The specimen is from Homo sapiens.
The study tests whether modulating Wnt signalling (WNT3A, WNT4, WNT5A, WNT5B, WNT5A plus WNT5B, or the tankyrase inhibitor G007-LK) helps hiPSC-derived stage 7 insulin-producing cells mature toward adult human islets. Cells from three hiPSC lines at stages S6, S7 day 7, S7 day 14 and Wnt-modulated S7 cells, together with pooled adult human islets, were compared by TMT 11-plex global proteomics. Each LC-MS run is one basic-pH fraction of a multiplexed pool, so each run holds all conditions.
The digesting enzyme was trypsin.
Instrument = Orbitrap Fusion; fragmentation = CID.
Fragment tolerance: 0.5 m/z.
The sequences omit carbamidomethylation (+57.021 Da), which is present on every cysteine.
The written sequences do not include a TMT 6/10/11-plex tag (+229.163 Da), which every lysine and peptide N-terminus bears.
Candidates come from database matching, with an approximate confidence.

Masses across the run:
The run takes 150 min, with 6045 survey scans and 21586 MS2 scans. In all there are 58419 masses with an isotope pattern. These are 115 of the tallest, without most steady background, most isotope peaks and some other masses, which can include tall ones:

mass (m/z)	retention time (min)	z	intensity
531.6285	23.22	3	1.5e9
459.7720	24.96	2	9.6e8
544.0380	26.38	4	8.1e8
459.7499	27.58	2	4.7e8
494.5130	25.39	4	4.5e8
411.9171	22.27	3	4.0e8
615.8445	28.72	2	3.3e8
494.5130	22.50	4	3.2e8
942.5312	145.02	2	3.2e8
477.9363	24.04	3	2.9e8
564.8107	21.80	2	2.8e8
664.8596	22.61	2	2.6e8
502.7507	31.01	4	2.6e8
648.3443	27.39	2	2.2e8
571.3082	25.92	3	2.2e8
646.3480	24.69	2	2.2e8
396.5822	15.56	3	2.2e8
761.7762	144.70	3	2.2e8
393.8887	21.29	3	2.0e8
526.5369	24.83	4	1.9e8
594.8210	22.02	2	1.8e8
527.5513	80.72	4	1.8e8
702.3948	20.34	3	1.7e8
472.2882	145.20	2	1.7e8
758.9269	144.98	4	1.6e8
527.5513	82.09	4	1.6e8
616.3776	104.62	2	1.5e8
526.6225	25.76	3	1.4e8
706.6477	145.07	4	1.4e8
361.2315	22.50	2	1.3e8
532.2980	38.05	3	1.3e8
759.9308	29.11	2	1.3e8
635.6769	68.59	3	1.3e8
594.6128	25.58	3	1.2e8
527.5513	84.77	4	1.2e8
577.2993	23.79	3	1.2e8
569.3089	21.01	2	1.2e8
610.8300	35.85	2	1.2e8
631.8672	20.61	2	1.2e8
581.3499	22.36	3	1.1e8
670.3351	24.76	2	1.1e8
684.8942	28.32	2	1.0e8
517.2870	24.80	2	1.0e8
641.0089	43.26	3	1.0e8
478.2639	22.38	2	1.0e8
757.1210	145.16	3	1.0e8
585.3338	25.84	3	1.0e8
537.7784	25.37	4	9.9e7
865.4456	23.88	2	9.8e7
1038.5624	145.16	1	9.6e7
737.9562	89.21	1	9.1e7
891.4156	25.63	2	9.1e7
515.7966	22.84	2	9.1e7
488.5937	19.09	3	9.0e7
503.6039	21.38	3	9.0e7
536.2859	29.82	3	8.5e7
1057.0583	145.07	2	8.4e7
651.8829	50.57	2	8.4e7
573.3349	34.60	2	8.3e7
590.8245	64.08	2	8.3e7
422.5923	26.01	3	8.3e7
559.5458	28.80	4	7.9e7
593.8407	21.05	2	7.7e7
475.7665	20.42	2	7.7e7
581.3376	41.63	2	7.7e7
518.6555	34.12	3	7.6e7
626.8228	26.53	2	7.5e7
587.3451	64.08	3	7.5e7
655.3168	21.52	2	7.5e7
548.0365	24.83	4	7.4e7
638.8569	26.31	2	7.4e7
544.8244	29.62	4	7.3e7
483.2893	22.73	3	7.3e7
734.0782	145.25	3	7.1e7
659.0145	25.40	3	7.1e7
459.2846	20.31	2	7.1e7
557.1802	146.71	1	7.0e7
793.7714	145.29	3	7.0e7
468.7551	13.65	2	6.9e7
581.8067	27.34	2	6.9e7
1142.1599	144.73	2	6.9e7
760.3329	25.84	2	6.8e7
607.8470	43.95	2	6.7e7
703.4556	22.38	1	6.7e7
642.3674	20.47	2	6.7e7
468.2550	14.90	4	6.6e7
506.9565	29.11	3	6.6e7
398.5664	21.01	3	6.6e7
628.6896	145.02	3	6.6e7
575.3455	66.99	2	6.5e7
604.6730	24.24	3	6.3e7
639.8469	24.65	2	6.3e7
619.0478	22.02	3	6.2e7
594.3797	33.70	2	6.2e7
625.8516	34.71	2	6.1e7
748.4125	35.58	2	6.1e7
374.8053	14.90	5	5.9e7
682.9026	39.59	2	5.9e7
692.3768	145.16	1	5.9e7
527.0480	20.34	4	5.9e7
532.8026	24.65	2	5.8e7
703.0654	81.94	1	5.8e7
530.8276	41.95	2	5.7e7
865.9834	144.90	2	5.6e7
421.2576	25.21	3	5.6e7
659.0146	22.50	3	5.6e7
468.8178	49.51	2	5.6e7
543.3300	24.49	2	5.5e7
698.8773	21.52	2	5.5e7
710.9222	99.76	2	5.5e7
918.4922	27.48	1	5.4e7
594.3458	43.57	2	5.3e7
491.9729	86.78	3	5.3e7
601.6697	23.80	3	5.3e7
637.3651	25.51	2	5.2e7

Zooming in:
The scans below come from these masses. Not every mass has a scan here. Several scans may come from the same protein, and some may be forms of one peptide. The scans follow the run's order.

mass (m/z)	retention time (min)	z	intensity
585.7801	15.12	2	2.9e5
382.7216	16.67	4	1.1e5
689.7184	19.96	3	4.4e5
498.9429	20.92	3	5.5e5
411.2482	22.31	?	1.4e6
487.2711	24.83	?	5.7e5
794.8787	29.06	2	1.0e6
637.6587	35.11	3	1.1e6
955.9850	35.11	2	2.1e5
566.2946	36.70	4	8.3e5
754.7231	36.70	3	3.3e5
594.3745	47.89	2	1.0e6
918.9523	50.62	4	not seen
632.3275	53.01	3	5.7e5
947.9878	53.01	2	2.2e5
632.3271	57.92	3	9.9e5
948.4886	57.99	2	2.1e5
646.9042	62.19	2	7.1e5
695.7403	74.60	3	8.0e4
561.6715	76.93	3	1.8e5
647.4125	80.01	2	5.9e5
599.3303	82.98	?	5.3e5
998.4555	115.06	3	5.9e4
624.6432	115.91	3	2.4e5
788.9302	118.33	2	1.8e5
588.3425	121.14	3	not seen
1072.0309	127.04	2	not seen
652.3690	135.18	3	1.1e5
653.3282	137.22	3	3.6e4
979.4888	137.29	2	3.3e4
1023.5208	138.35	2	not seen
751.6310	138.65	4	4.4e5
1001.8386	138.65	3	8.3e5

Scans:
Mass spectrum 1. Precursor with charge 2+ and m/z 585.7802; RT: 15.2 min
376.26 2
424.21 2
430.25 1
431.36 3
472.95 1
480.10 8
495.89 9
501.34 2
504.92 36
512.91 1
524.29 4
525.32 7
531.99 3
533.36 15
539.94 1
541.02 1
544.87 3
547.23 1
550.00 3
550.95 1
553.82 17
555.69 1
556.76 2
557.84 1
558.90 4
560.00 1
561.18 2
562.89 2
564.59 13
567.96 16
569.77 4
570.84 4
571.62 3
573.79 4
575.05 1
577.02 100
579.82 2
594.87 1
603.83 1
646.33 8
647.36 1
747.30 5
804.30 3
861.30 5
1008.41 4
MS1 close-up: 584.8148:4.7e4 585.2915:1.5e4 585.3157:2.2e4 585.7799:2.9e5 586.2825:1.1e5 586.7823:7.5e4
Ranked matches:
* LSSETGGM(ox)GS | moderate, 80%
Protein: Poly(rC)-binding protein 2 (PCBP2, Q15366), if the peptide is right
Fragment matches: 646.33 (b4), 747.30 (b5), 804.30 (b6), 861.30 (b7), 1008.41 (b8), 577.02 (precursor-18^2), 647.36 (b4 isotope)

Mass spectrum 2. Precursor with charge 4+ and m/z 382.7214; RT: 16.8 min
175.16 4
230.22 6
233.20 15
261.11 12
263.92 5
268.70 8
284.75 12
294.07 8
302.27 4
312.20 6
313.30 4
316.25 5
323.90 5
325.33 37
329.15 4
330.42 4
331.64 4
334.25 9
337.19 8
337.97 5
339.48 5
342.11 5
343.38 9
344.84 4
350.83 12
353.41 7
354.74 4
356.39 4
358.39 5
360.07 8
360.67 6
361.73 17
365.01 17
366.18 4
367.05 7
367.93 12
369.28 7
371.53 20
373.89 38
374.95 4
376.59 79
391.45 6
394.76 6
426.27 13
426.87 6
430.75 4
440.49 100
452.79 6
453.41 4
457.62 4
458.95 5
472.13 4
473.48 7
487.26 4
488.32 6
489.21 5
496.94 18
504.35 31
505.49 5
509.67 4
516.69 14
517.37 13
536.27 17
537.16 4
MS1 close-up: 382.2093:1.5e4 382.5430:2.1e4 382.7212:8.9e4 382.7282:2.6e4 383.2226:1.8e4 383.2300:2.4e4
Ranked matches:
* RPVCHLCK | high, 85%
Protein: E3 ubiquitin-protein ligase TRIM36 (TRIM36, Q9NQ86)
Fragment matches: 536.27 (y2), 325.33 (y3^2), 440.49 (b5^2), 496.94 (b6^2), 537.16 (y2 isotope)

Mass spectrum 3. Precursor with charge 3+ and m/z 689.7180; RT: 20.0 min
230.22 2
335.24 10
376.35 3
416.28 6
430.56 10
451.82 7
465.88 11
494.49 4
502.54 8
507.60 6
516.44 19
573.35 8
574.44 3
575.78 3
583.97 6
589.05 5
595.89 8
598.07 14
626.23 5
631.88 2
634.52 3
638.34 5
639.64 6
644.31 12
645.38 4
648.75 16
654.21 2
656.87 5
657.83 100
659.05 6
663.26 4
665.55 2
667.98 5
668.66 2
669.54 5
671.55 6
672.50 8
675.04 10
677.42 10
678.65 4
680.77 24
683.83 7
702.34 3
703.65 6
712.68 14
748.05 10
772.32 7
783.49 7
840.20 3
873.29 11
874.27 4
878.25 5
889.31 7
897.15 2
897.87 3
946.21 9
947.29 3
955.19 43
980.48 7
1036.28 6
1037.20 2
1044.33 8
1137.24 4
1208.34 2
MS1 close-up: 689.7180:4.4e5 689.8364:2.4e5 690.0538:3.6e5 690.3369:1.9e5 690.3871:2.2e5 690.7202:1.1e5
Ranked matches:
* KGSQATYTQAANNVR | very high, 99%
Protein: Inactive pancreatic lipase-related protein 1 (PNLIPRP1, P54315)
Fragment matches: 573.35 (y5), 772.32 (y7), 873.29 (y8), 430.56 (b4^2), 465.88 (b5^2), 516.44 (b6^2), 598.07 (b7^2), 648.75 (b8^2), 748.05 (b10^2), 783.49 (b11^2), 595.89 (y11-18^2), 644.31 (y6 or b2), 712.68 (b9^2 or y13^2), 574.44 (y5 isotope), 874.27 (y8 isotope)

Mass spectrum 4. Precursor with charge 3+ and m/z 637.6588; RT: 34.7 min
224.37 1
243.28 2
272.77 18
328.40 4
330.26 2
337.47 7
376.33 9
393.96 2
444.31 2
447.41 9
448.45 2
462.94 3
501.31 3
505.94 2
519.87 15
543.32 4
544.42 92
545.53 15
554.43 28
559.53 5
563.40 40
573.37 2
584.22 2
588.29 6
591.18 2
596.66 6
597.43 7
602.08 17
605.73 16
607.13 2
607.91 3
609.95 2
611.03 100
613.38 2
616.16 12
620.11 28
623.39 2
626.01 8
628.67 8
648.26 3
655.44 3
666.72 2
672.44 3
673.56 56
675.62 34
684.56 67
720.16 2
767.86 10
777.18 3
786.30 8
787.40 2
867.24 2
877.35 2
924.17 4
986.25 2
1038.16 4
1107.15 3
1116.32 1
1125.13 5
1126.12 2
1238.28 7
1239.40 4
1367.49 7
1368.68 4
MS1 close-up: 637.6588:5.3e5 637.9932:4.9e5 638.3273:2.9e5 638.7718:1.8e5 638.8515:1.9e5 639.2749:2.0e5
Ranked matches:
* DGVM(ox)EM(ox)NSIEPAK | very high, 99%
Protein: Solute carrier family 2, facilitated glucose transporter member 3 (SLC2A3, P11169)
Fragment matches: 376.33 (y1), 447.41 (y2), 544.42 (y3), 272.77 (y3^2), 673.56 (y4), 337.47 (y4^2), 393.96 (y5^2), 501.31 (b3), 648.26 (b4), 462.94 (b6^2), 519.87 (b7^2), 563.40 (b8^2), 620.11 (b9^2), 1367.49 (b10), 684.56 (b10^2), 655.44 (y4-18), 554.43 (b8-18^2), 611.03 (b9-18^2), 675.62 (b10-18^2), 448.45 (y2 isotope), 545.53 (y3 isotope), 1368.68 (b10 isotope)

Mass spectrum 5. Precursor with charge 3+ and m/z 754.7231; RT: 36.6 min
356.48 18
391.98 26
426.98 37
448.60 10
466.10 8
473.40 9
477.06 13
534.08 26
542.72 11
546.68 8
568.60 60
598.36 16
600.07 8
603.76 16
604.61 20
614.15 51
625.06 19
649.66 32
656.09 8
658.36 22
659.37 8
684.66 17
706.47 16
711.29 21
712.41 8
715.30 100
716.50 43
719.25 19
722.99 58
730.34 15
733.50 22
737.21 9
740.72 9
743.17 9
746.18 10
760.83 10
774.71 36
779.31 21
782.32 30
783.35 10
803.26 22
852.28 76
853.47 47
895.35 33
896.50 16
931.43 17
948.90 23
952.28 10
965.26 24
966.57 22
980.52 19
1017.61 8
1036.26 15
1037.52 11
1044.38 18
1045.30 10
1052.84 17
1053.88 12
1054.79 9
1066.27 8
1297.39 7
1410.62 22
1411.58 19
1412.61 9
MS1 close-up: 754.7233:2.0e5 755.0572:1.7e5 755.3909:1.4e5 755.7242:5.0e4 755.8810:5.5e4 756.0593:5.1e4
Ranked matches:
* HCALALGNCALHGGQAVQR | very high, 99%
Protein: NAD(+) hydrolase SARM1 (SARM1, Q6SZW1)
Fragment matches: 658.36 (y6), 715.30 (y7), 852.28 (y8), 426.98 (y8^2), 740.72 (y14^2), 948.90 (y18^2), 711.29 (b4), 782.32 (b5), 614.15 (b9^2), 1297.39 (b10), 649.66 (b10^2), 1410.62 (b11), 774.71 (b12^2), 931.43 (b16^2), 980.52 (b17^2), 1044.38 (b18^2), 895.35 (b15^2 or b6), 659.37 (y6 isotope), 712.41 (b4 isotope), 716.50 (y7 isotope), 783.35 (b5 isotope), 853.47 (y8 isotope), 1411.58 (b11 isotope)

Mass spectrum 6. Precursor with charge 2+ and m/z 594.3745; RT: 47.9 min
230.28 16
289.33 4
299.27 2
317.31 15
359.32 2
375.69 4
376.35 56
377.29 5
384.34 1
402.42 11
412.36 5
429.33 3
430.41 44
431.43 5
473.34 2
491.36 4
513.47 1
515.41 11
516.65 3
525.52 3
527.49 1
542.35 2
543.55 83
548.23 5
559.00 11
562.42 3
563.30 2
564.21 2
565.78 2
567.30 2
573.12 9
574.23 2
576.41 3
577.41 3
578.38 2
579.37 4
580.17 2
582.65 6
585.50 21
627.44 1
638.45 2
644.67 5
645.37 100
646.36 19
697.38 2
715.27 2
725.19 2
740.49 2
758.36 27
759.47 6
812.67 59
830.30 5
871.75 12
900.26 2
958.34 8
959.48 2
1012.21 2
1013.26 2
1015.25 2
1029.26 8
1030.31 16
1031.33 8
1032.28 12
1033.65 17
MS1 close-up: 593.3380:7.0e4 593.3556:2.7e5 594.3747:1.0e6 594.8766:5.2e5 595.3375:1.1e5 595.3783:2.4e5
Ranked matches:
* SILPGDK | very high, 99%
Protein: Serine/threonine-protein kinase PAK 1 (PAK1, Q13153)
Fragment matches: 376.35 (y1), 491.36 (y2), 548.23 (y3), 645.37 (y4), 758.36 (y5), 871.75 (y6), 317.31 (b1), 430.41 (b2), 543.55 (b3), 812.67 (b6), 473.34 (y2-18), 740.49 (y5-18), 412.36 (b2-18), 525.52 (b3-18), 289.33 (a1), 402.42 (a2), 515.41 (a3), 585.50 (precursor-18^2), 377.29 (y1 isotope), 431.43 (b2 isotope), 646.36 (y4 isotope), 759.47 (y5 isotope)

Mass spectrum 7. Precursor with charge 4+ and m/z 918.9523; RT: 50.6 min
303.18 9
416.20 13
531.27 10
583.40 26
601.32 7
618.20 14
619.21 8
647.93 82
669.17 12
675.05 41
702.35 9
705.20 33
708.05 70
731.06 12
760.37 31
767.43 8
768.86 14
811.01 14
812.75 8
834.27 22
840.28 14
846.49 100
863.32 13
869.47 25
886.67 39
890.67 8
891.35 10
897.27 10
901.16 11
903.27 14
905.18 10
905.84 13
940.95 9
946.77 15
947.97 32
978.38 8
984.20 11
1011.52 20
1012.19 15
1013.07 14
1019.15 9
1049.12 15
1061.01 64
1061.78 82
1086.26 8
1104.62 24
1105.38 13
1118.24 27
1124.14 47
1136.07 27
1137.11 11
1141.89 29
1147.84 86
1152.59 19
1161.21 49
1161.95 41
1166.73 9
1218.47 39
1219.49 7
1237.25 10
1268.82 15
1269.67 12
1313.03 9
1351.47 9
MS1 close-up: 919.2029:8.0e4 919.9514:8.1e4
Ranked matches:
* YAESQKEPQTCNQVSLNTSQSESSDLAGR | very high, 99%
Protein: Bridge-like lipid transfer protein family member 3B (BLTP3B, A0JNW5)
Fragment matches: 303.18 (y3), 416.20 (y4), 531.27 (y5), 618.20 (y6), 705.20 (y7), 834.27 (y8), 1049.12 (y10), 1237.25 (y12), 1351.47 (y13), 946.77 (y18^2), 1141.89 (y21^2), 583.40 (b6^2), 647.93 (b7^2), 760.37 (b9^2), 811.01 (b10^2), 947.97 (b12^2), 1012.19 (b13^2), 1061.78 (b14^2), 1161.21 (b16^2), 1218.47 (b17^2), 1313.03 (b19^2), 601.32 (y6-17), 903.27 (y9-18), 767.43 (y15-18^2), 1152.59 (b16-18^2)

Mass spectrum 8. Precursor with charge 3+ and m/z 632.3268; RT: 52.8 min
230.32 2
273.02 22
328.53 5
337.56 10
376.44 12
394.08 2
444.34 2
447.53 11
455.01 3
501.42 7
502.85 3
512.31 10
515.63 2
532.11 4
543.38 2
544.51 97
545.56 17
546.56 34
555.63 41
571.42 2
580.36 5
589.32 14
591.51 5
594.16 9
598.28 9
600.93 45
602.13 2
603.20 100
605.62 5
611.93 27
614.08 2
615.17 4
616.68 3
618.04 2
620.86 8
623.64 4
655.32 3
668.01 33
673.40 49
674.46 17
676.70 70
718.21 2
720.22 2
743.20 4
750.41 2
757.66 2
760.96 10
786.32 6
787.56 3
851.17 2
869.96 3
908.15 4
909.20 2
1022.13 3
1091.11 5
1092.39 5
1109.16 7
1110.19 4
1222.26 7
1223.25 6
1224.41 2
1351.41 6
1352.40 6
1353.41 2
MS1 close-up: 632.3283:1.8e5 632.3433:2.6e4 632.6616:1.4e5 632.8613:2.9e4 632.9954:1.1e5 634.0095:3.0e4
Against scan 4, the neutral mass is about 16.00 Da lighter. The peaks in common include that scan's b3, y1, y2, y3, y3^2, y4 and y4^2. Moved by the same mass, divided by the ion's charge: that scan's b6^2 to 455.01, b8^2 to 555.63, b9^2 to 611.93, b10^2 to 676.70.
Ranked matches:
* DGVMEM(ox)NSIEPAK | high, 85%
* DGVM(ox)EMNSIEPAK | very low, 15%
Too few site-determining ions to place the modification firmly.
Protein: Solute carrier family 2, facilitated glucose transporter member 3 (SLC2A3, P11169)
Fragment matches for the first candidate: 376.44 (y1), 447.53 (y2), 544.51 (y3), 273.02 (y3^2), 673.40 (y4), 337.56 (y4^2), 501.42 (b3), 455.01 (b6^2), 555.63 (b8^2), 611.93 (b9^2), 676.70 (b10^2), 502.85 (b7-18^2), 546.56 (b8-18^2), 603.20 (b9-18^2), 545.56 (y3 isotope), 674.46 (y4 isotope)

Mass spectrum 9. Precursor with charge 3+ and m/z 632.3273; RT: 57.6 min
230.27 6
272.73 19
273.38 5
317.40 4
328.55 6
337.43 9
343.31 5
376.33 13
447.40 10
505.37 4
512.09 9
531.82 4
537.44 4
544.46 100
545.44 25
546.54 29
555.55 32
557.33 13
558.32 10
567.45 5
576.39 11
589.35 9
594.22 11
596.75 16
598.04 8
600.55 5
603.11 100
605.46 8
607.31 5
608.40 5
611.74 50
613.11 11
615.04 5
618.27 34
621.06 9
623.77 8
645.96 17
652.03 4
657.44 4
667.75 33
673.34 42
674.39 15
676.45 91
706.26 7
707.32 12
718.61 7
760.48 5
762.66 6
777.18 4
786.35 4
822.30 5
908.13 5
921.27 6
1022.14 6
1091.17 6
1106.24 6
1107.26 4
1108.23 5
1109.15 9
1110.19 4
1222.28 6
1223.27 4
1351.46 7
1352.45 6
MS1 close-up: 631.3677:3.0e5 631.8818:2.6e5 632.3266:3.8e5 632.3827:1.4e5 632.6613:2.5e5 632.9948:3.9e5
The same precursor as scan 8, but 5 min later. A modification may sit on another residue here, which would move the fragments between the two sites. Recurring here: that scan's b9^2, b10^2, y1, y2, y3, y3^2, y4 and y4^2.
Ranked matches:
* DGVM(ox)EMNSIEPAK | low, 55%
* DGVMEM(ox)NSIEPAK | low, 40%
Too few site-determining ions to place the modification firmly.
Protein: Solute carrier family 2, facilitated glucose transporter member 3 (SLC2A3, P11169)
Fragment matches for the first candidate: 376.33 (y1), 447.40 (y2), 544.46 (y3), 272.73 (y3^2), 673.34 (y4), 337.43 (y4^2), 786.35 (y5), 512.09 (b7^2), 555.55 (b8^2), 611.74 (b9^2), 676.45 (b10^2), 546.54 (b8-18^2), 603.11 (b9-18^2), 667.75 (b10-18^2), 317.40 (a1), 545.44 (y3 isotope), 674.39 (y4 isotope)

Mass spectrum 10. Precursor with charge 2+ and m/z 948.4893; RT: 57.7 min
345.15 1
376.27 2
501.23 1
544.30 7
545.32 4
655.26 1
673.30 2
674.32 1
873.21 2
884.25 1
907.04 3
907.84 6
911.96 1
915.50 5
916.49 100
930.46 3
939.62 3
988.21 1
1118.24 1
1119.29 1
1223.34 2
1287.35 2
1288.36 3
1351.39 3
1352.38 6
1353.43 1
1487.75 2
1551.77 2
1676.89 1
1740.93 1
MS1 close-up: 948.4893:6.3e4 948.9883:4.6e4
Ranked matches:
* DGVM(ox)EMNSIEPAK picked at isotope +1 | low, 60%
* DGVMEM(ox)NSIEPAK picked at isotope +1 | very low, 25%
* DGVM(ox)EMN(deam)SIEPAK | very low, 10%
Protein: Solute carrier family 2, facilitated glucose transporter member 3 (SLC2A3, P11169)
Fragment matches for the first candidate: 376.27 (y1), 544.30 (y3), 673.30 (y4), 345.15 (b1), 501.23 (b3), 1351.39 (b10), 674.32 (y4 isotope)

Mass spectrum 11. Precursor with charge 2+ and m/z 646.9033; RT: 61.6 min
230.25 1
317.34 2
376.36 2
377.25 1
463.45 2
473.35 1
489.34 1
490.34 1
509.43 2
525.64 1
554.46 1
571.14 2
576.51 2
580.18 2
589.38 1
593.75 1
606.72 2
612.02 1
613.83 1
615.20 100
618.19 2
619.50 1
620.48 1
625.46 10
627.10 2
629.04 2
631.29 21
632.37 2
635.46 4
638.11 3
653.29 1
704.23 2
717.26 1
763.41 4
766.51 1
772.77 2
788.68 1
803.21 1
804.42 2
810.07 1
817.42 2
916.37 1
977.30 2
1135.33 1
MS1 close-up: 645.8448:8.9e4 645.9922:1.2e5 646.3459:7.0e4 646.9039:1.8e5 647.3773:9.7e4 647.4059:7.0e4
Ranked matches:
* M(ox)VLQLSK | high, 90%
Protein: CCR4-NOT transcription complex subunit 9 (CNOT9, Q92600)
Fragment matches: 376.36 (y1), 463.45 (y2), 638.11 (precursor-18^2)

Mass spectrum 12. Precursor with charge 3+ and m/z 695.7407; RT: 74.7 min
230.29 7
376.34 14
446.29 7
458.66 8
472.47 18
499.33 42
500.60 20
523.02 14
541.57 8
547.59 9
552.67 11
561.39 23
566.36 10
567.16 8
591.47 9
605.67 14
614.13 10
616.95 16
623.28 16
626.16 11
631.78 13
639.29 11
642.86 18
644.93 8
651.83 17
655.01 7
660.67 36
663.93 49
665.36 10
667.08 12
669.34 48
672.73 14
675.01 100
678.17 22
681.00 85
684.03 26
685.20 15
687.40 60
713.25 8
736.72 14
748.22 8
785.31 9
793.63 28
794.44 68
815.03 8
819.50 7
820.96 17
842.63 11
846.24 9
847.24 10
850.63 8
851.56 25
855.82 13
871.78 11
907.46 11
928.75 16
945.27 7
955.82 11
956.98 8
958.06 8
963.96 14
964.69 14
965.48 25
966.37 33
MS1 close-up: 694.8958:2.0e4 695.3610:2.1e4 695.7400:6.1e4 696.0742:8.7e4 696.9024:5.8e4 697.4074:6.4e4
Ranked matches:
* NLKETSLQVDNLPR | very high, 99%
Protein: Contactin-associated protein-like 5 (CNTNAP5, Q8WYK1)
Fragment matches: 499.33 (y4), 713.25 (y6), 815.03 (y12^2), 871.78 (y13^2), 472.47 (b4^2), 523.02 (b5^2), 566.36 (b6^2), 623.28 (b7^2), 687.40 (b8^2), 736.72 (b9^2), 794.44 (b10^2), 907.46 (b12^2), 614.13 (y5 or b7-18^2)

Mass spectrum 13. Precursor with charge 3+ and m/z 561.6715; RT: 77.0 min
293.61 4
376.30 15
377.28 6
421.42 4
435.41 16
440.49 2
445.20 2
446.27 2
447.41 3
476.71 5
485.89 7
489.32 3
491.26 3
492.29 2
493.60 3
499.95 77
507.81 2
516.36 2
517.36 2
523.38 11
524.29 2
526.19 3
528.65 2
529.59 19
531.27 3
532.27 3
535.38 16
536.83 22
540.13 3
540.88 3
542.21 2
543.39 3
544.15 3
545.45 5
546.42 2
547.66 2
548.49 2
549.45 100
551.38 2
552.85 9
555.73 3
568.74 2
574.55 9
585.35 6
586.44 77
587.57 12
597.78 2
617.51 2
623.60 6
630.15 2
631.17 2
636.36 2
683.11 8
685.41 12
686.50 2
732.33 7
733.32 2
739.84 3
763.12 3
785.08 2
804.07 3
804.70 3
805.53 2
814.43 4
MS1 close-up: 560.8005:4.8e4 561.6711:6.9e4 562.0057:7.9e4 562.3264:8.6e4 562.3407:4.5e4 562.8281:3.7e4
Ranked matches:
* NQIFHEVPLK | very high, 99%
Protein: Little elongation complex subunit 2 (ICE2, Q659A1)
Fragment matches: 376.30 (y1), 489.32 (y2), 586.44 (y3), 685.41 (y4), 814.43 (y5), 585.35 (b3), 732.33 (b4), 435.41 (b5^2), 499.95 (b6^2), 549.45 (b7^2), 587.57 (y3 isotope), 686.50 (y4 isotope), 733.32 (b4 isotope)

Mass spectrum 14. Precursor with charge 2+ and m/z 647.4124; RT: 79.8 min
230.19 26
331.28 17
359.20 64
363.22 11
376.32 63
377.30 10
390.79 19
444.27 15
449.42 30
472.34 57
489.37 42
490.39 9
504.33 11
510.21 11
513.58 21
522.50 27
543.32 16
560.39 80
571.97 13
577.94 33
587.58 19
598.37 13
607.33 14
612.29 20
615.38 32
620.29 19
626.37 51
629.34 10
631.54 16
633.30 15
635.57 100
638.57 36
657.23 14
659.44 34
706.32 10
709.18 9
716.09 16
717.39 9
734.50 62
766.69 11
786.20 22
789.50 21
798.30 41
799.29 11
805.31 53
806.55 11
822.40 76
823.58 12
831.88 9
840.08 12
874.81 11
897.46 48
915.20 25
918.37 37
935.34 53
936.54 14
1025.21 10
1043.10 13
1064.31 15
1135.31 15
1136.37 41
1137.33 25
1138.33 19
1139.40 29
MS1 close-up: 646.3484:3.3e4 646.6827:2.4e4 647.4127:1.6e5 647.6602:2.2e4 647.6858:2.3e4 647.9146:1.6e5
Ranked matches:
* EIYVAIK | very high, 99%
Protein: Ephrin type-B receptor 1 (EPHB1, P54762)
Fragment matches: 376.32 (y1), 489.37 (y2), 560.39 (y3), 659.44 (y4), 822.40 (y5), 935.34 (y6), 359.20 (b1), 472.34 (b2), 635.57 (b3), 734.50 (b4), 805.31 (b5), 918.37 (b6), 543.32 (y3-17), 331.28 (a1), 444.27 (a2), 607.33 (a3), 638.57 (precursor-18^2), 377.30 (y1 isotope), 490.39 (y2 isotope), 823.58 (y5 isotope), 936.54 (y6 isotope)

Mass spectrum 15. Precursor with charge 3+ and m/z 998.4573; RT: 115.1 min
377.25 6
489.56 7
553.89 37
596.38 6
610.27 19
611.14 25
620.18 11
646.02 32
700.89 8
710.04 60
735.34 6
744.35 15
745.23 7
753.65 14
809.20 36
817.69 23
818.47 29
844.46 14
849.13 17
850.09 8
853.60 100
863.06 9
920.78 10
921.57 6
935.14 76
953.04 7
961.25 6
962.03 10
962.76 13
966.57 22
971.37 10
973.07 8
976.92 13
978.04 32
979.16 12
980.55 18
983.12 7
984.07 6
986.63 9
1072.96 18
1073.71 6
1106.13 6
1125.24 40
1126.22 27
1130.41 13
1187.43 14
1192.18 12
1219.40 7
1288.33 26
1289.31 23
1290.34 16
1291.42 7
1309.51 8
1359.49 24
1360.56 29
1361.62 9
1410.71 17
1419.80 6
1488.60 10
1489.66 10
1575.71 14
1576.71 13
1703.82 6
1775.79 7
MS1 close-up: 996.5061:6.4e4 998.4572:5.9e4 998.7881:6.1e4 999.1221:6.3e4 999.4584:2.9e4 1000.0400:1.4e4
Ranked matches:
* FPHHDNELAQSEAYFENDCWVR | very high, 99%
Protein: Cysteine--tRNA ligase, cytoplasmic (CARS1, P49589)
Fragment matches: 620.18 (y4), 849.13 (y6), 978.04 (y7), 1125.24 (y8), 1288.33 (y9), 1359.49 (y10), 1192.18 (y19^2), 611.14 (b3), 553.89 (b7^2), 1219.40 (b8), 610.27 (b8^2), 646.02 (b9^2), 710.04 (b10^2), 817.69 (b12^2), 853.60 (b13^2), 935.14 (b14^2), 1072.96 (b16^2), 1130.41 (b17^2), 1187.43 (b18^2), 1360.56 (b20^2), 961.25 (y7-17), 753.65 (b11^2 or b17^3), 809.20 (b12-18^2 or b12-17^2), 850.09 (y6 isotope), 979.16 (y7 isotope), 1126.22 (y8 isotope), 1289.31 (y9 isotope)

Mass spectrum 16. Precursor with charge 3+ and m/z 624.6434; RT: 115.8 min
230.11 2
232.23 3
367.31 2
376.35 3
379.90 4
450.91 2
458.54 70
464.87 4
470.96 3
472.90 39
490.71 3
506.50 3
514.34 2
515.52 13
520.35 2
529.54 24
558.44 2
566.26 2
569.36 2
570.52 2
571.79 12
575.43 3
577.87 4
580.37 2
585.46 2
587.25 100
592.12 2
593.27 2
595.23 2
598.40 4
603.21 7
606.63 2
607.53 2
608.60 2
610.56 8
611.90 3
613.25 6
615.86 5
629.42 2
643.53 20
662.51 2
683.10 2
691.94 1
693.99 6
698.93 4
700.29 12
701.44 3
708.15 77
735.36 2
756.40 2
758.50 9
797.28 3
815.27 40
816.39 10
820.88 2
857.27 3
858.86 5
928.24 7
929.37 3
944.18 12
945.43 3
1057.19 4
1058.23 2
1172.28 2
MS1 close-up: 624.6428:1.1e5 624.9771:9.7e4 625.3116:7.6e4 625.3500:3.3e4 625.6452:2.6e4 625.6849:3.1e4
Ranked matches:
* HFEDWIDLEPEGR | very high, 99%
Protein: Protein kinase C epsilon type (PRKCE, Q02156)
Fragment matches: 232.23 (y2), 458.54 (y4), 587.25 (y5), 700.29 (y6), 815.27 (y7), 464.87 (y8^2), 367.31 (b1), 758.50 (b4), 944.18 (b5), 472.90 (b5^2), 529.54 (b6^2), 643.53 (b8^2), 708.15 (b9^2), 756.40 (b10^2), 701.44 (y6 isotope), 816.39 (y7 isotope)

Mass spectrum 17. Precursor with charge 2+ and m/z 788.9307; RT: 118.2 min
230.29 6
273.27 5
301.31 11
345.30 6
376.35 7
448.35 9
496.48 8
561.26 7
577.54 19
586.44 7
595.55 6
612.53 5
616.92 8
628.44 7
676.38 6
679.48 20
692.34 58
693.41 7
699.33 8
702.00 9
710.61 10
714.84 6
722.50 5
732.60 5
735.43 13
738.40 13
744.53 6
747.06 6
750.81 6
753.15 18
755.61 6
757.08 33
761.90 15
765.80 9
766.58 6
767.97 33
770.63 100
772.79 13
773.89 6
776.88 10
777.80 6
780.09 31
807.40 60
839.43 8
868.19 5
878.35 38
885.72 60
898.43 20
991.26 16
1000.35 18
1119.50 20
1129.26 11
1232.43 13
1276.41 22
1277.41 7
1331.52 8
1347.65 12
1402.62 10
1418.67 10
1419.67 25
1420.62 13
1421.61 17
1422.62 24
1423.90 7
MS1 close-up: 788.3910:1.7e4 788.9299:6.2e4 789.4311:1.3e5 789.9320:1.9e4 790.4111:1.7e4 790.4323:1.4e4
Ranked matches:
* AFEDDAIQLVAR | very high, 99%
Protein: Origin recognition complex subunit 1 (ORC1, Q13415)
Fragment matches: 345.30 (y3), 586.44 (y5), 699.33 (y6), 770.63 (y7), 885.72 (y8), 1000.35 (y9), 1276.41 (y11), 301.31 (b1), 448.35 (b2), 692.34 (b4), 807.40 (b5), 878.35 (b6), 991.26 (b7), 1119.50 (b8), 1232.43 (b9), 1331.52 (b10), 1402.62 (b11), 273.27 (a1), 780.09 (precursor-18^2), 693.41 (b4 isotope), 1277.41 (y11 isotope)

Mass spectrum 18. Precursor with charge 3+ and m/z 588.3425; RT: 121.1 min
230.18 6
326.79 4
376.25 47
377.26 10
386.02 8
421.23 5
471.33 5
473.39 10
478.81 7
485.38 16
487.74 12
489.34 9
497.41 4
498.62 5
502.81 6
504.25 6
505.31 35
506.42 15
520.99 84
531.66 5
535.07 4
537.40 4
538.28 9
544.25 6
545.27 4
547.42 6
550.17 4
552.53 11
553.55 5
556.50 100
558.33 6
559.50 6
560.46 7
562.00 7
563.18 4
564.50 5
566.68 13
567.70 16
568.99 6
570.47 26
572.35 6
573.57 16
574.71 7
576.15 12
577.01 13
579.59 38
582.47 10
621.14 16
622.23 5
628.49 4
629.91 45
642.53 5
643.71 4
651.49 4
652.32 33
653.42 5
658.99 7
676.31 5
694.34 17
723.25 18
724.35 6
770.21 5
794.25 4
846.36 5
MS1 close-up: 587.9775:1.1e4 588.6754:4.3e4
Ranked matches:
* DALLQAQAAFEK | very high, 99%
Protein: Tonsoku-like protein (TONSL, Q96HA7)
Fragment matches: 376.25 (y1), 505.31 (y2), 652.32 (y3), 723.25 (y4), 497.41 (y7^2), 485.38 (b7^2), 520.99 (b8^2), 556.50 (b9^2), 629.91 (b10^2), 694.34 (b11^2), 582.47 (precursor-18^3), 377.26 (y1 isotope), 506.42 (y2 isotope), 653.42 (y3 isotope), 724.35 (y4 isotope)

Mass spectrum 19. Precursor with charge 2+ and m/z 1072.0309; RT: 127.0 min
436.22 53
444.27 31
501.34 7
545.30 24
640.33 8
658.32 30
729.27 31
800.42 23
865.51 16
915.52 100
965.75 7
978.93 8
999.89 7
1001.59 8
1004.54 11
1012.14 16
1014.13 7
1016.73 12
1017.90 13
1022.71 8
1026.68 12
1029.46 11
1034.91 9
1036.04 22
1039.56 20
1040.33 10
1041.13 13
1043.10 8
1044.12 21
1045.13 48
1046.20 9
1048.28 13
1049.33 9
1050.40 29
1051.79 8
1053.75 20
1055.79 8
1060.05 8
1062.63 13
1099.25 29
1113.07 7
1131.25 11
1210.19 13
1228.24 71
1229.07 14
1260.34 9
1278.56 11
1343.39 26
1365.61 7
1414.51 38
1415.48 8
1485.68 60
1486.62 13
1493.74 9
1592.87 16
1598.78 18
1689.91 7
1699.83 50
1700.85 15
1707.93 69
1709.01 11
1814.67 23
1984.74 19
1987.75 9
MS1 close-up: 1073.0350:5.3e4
Ranked matches:
* VDTIAADESFSQVDFGGR | very high, 99%
Protein: Ephrin type-B receptor 1 (EPHB1, P54762)
Fragment matches: 436.22 (y4), 865.51 (y8), 1099.25 (y10), 1228.24 (y11), 1343.39 (y12), 1414.51 (y13), 1485.68 (y14), 1598.78 (y15), 1699.83 (y16), 1814.67 (y17), 444.27 (b2), 545.30 (b3), 658.32 (b4), 729.27 (b5), 800.42 (b6), 915.52 (b7), 1278.56 (b10), 1365.61 (b11), 1493.74 (b12), 1592.87 (b13), 1707.93 (b14), 640.33 (b4-18), 1026.68 (b8-18), 1689.91 (b14-18), 1229.07 (y11 isotope), 1415.48 (y13 isotope), 1486.62 (y14 isotope), 1700.85 (y16 isotope), 1709.01 (b14 isotope)

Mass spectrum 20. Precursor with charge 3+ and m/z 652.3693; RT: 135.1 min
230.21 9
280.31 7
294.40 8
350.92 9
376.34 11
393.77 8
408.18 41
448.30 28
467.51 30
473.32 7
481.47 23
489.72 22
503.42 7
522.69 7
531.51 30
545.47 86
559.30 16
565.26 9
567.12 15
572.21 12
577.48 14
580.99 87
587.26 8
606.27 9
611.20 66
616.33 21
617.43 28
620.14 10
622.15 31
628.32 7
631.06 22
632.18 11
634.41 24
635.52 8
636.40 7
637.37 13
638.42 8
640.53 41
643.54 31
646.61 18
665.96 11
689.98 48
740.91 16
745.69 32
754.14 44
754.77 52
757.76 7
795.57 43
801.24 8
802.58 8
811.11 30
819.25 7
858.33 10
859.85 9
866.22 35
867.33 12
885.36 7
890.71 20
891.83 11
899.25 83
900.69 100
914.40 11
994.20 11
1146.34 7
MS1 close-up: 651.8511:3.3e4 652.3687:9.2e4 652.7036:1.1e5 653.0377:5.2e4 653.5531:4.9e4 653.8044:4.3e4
Ranked matches:
* KLNFQAFAELCR | very high, 99%
Protein: Inositol-tetrakisphosphate 1-kinase (ITPK1, Q13572)
Fragment matches: 448.30 (y3), 577.48 (y4), 795.57 (y6), 628.32 (y10^2), 587.26 (b1), 294.40 (b1^2), 350.92 (b2^2), 408.18 (b3^2), 481.47 (b4^2), 545.47 (b5^2), 580.99 (b6^2), 689.98 (b8^2), 754.77 (b9^2), 811.11 (b10^2), 745.69 (b9-18^2), 559.30 (y4-18 or a1), 646.61 (precursor-18^3)

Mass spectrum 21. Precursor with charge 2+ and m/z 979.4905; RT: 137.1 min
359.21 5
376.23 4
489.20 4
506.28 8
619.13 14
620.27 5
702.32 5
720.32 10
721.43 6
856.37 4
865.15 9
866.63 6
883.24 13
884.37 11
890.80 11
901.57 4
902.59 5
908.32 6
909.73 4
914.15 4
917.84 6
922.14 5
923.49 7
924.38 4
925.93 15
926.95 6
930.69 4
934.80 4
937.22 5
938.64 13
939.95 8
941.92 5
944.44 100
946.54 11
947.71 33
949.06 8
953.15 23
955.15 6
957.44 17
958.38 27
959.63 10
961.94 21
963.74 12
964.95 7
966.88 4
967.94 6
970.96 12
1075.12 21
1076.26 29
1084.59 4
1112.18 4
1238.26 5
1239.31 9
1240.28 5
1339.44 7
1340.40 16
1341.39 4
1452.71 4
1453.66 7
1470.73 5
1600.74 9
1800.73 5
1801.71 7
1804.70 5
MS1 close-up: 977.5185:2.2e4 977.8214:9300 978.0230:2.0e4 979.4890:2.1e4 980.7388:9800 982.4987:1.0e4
Ranked matches:
* EFLTYPMQTEWQR | very high, 99%
Protein: Dedicator of cytokinesis protein 4 (DOCK4, Q8N1I0)
Fragment matches: 489.20 (y3), 1075.12 (y8), 1238.26 (y9), 1339.44 (y10), 359.21 (b1), 506.28 (b2), 619.13 (b3), 720.32 (b4), 883.24 (b5), 1239.31 (b8), 1340.40 (b9), 702.32 (b4-18), 865.15 (b5-18), 620.27 (b3 isotope), 721.43 (b4 isotope), 1240.28 (b8 isotope), 1341.39 (b9 isotope)

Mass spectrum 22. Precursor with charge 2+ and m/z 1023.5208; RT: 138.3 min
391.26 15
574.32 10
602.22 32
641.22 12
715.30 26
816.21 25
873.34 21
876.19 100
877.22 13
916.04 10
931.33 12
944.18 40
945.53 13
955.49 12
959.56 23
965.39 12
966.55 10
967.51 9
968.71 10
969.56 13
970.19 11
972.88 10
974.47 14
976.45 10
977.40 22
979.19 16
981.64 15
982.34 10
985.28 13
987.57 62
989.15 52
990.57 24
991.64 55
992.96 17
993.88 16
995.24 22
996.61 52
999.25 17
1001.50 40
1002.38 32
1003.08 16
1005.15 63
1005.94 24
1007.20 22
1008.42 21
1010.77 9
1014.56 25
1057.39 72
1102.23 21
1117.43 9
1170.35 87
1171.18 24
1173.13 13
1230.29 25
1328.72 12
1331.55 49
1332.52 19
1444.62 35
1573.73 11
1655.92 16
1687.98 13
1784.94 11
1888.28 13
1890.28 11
Ranked matches:
* ENEITGALLPCLDESR | very high, 99%
Protein: Deoxynucleoside triphosphate triphosphohydrolase SAMHD1 (SAMHD1, Q9Y3Z3)
Fragment matches: 876.19 (y7), 989.15 (y8), 1102.23 (y9), 1230.29 (y11), 1331.55 (y12), 1444.62 (y13), 1573.73 (y14), 602.22 (b3), 715.30 (b4), 816.21 (b5), 873.34 (b6), 944.18 (b7), 1057.39 (b8), 1170.35 (b9), 1784.94 (b14), 574.32 (a3), 1014.56 (precursor-18^2), 877.22 (y7 isotope), 1171.18 (b9 isotope), 1332.52 (y12 isotope)

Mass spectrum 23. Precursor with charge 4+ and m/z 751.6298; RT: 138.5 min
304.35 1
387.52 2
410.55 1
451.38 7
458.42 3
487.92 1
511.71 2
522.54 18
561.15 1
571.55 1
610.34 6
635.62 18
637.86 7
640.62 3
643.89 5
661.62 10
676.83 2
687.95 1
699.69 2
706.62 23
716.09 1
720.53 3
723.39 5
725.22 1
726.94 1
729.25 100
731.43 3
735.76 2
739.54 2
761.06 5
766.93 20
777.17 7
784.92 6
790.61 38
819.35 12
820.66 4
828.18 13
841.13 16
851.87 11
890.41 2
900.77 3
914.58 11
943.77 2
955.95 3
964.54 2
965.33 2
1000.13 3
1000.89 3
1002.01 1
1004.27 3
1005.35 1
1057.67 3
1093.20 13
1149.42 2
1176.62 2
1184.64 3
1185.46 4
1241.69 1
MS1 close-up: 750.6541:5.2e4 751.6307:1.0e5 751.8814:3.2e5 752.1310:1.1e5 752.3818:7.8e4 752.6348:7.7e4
Ranked matches:
* EGM(ox)TKEECLQFTANALALAM(ox)ER | very high, 99%
Protein: Proteasome subunit beta type-6 (PSMB6, P28072)
Fragment matches: 451.38 (y3), 522.54 (y4), 635.62 (y5), 706.62 (y6), 819.35 (y7), 640.62 (b7^2), 720.53 (b8^2), 777.17 (b9^2), 841.13 (b10^2), 914.58 (b11^2), 965.33 (b12^2), 1000.89 (b13^2), 1093.20 (b15^2), 1185.46 (b17^2)

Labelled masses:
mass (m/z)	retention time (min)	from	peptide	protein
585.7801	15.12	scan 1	LSSETGGM(ox)GS (uncertain)	PCBP2, if the peptide is right
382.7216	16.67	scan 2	RPVCHLCK	TRIM36
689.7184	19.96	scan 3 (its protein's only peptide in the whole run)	KGSQATYTQAANNVR	PNLIPRP1 (rests on one peptide)
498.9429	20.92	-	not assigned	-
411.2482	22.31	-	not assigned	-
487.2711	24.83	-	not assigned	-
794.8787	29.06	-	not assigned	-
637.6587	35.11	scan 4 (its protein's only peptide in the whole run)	DGVM(ox)EM(ox)NSIEPAK	SLC2A3 (rests on one peptide)
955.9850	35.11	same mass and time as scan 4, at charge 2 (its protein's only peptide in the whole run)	DGVM(ox)EM(ox)NSIEPAK	SLC2A3 (rests on one peptide)
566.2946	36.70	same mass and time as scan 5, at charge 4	HCALALGNCALHGGQAVQR	SARM1
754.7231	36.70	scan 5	HCALALGNCALHGGQAVQR	SARM1
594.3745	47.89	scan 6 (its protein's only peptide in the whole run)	SILPGDK	PAK1 (rests on one peptide)
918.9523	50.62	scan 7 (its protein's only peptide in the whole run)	YAESQKEPQTCNQVSLNTSQSESSDLAGR	BLTP3B (rests on one peptide)
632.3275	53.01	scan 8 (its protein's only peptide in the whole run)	DGVMEM(ox)NSIEPAK (site uncertain)	SLC2A3 (rests on one peptide)
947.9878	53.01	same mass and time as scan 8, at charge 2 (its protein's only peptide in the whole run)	DGVMEM(ox)NSIEPAK (site uncertain)	SLC2A3 (rests on one peptide)
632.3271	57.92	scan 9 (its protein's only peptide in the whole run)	DGVM(ox)EMNSIEPAK (site uncertain)	SLC2A3 (rests on one peptide)
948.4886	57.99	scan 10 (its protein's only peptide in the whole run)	DGVM(ox)EMNSIEPAK picked at isotope +1 (modification uncertain)	SLC2A3 (rests on one peptide)
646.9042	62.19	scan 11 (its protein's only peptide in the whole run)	M(ox)VLQLSK	CNOT9 (rests on one peptide)
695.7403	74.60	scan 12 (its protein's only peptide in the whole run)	NLKETSLQVDNLPR	CNTNAP5 (rests on one peptide)
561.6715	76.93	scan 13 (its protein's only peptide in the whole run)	NQIFHEVPLK	ICE2 (rests on one peptide)
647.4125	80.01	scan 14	EIYVAIK	EPHB1
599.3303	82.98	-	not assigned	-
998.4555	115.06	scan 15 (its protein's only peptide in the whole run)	FPHHDNELAQSEAYFENDCWVR	CARS1 (rests on one peptide)
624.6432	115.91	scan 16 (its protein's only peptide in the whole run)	HFEDWIDLEPEGR	PRKCE (rests on one peptide)
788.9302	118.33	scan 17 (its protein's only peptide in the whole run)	AFEDDAIQLVAR	ORC1 (rests on one peptide)
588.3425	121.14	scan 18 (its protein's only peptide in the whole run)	DALLQAQAAFEK	TONSL (rests on one peptide)
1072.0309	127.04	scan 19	VDTIAADESFSQVDFGGR	EPHB1
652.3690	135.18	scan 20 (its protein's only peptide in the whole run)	KLNFQAFAELCR	ITPK1 (rests on one peptide)
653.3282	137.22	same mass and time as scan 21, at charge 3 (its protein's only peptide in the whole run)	EFLTYPMQTEWQR	DOCK4 (rests on one peptide)
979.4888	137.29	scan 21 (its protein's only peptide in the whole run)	EFLTYPMQTEWQR	DOCK4 (rests on one peptide)
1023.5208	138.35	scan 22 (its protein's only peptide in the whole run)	ENEITGALLPCLDESR	SAMHD1 (rests on one peptide)
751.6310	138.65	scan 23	EGM(ox)TKEECLQFTANALALAM(ox)ER	PSMB6
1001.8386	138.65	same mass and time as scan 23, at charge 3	EGM(ox)TKEECLQFTANALALAM(ox)ER	PSMB6

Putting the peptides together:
- Scans 14 and 19: 2 peptides of Ephrin type-B receptor 1 (EPHB1, P54762). These scans cover residues 137-154 and 645-651 of its 984 residues.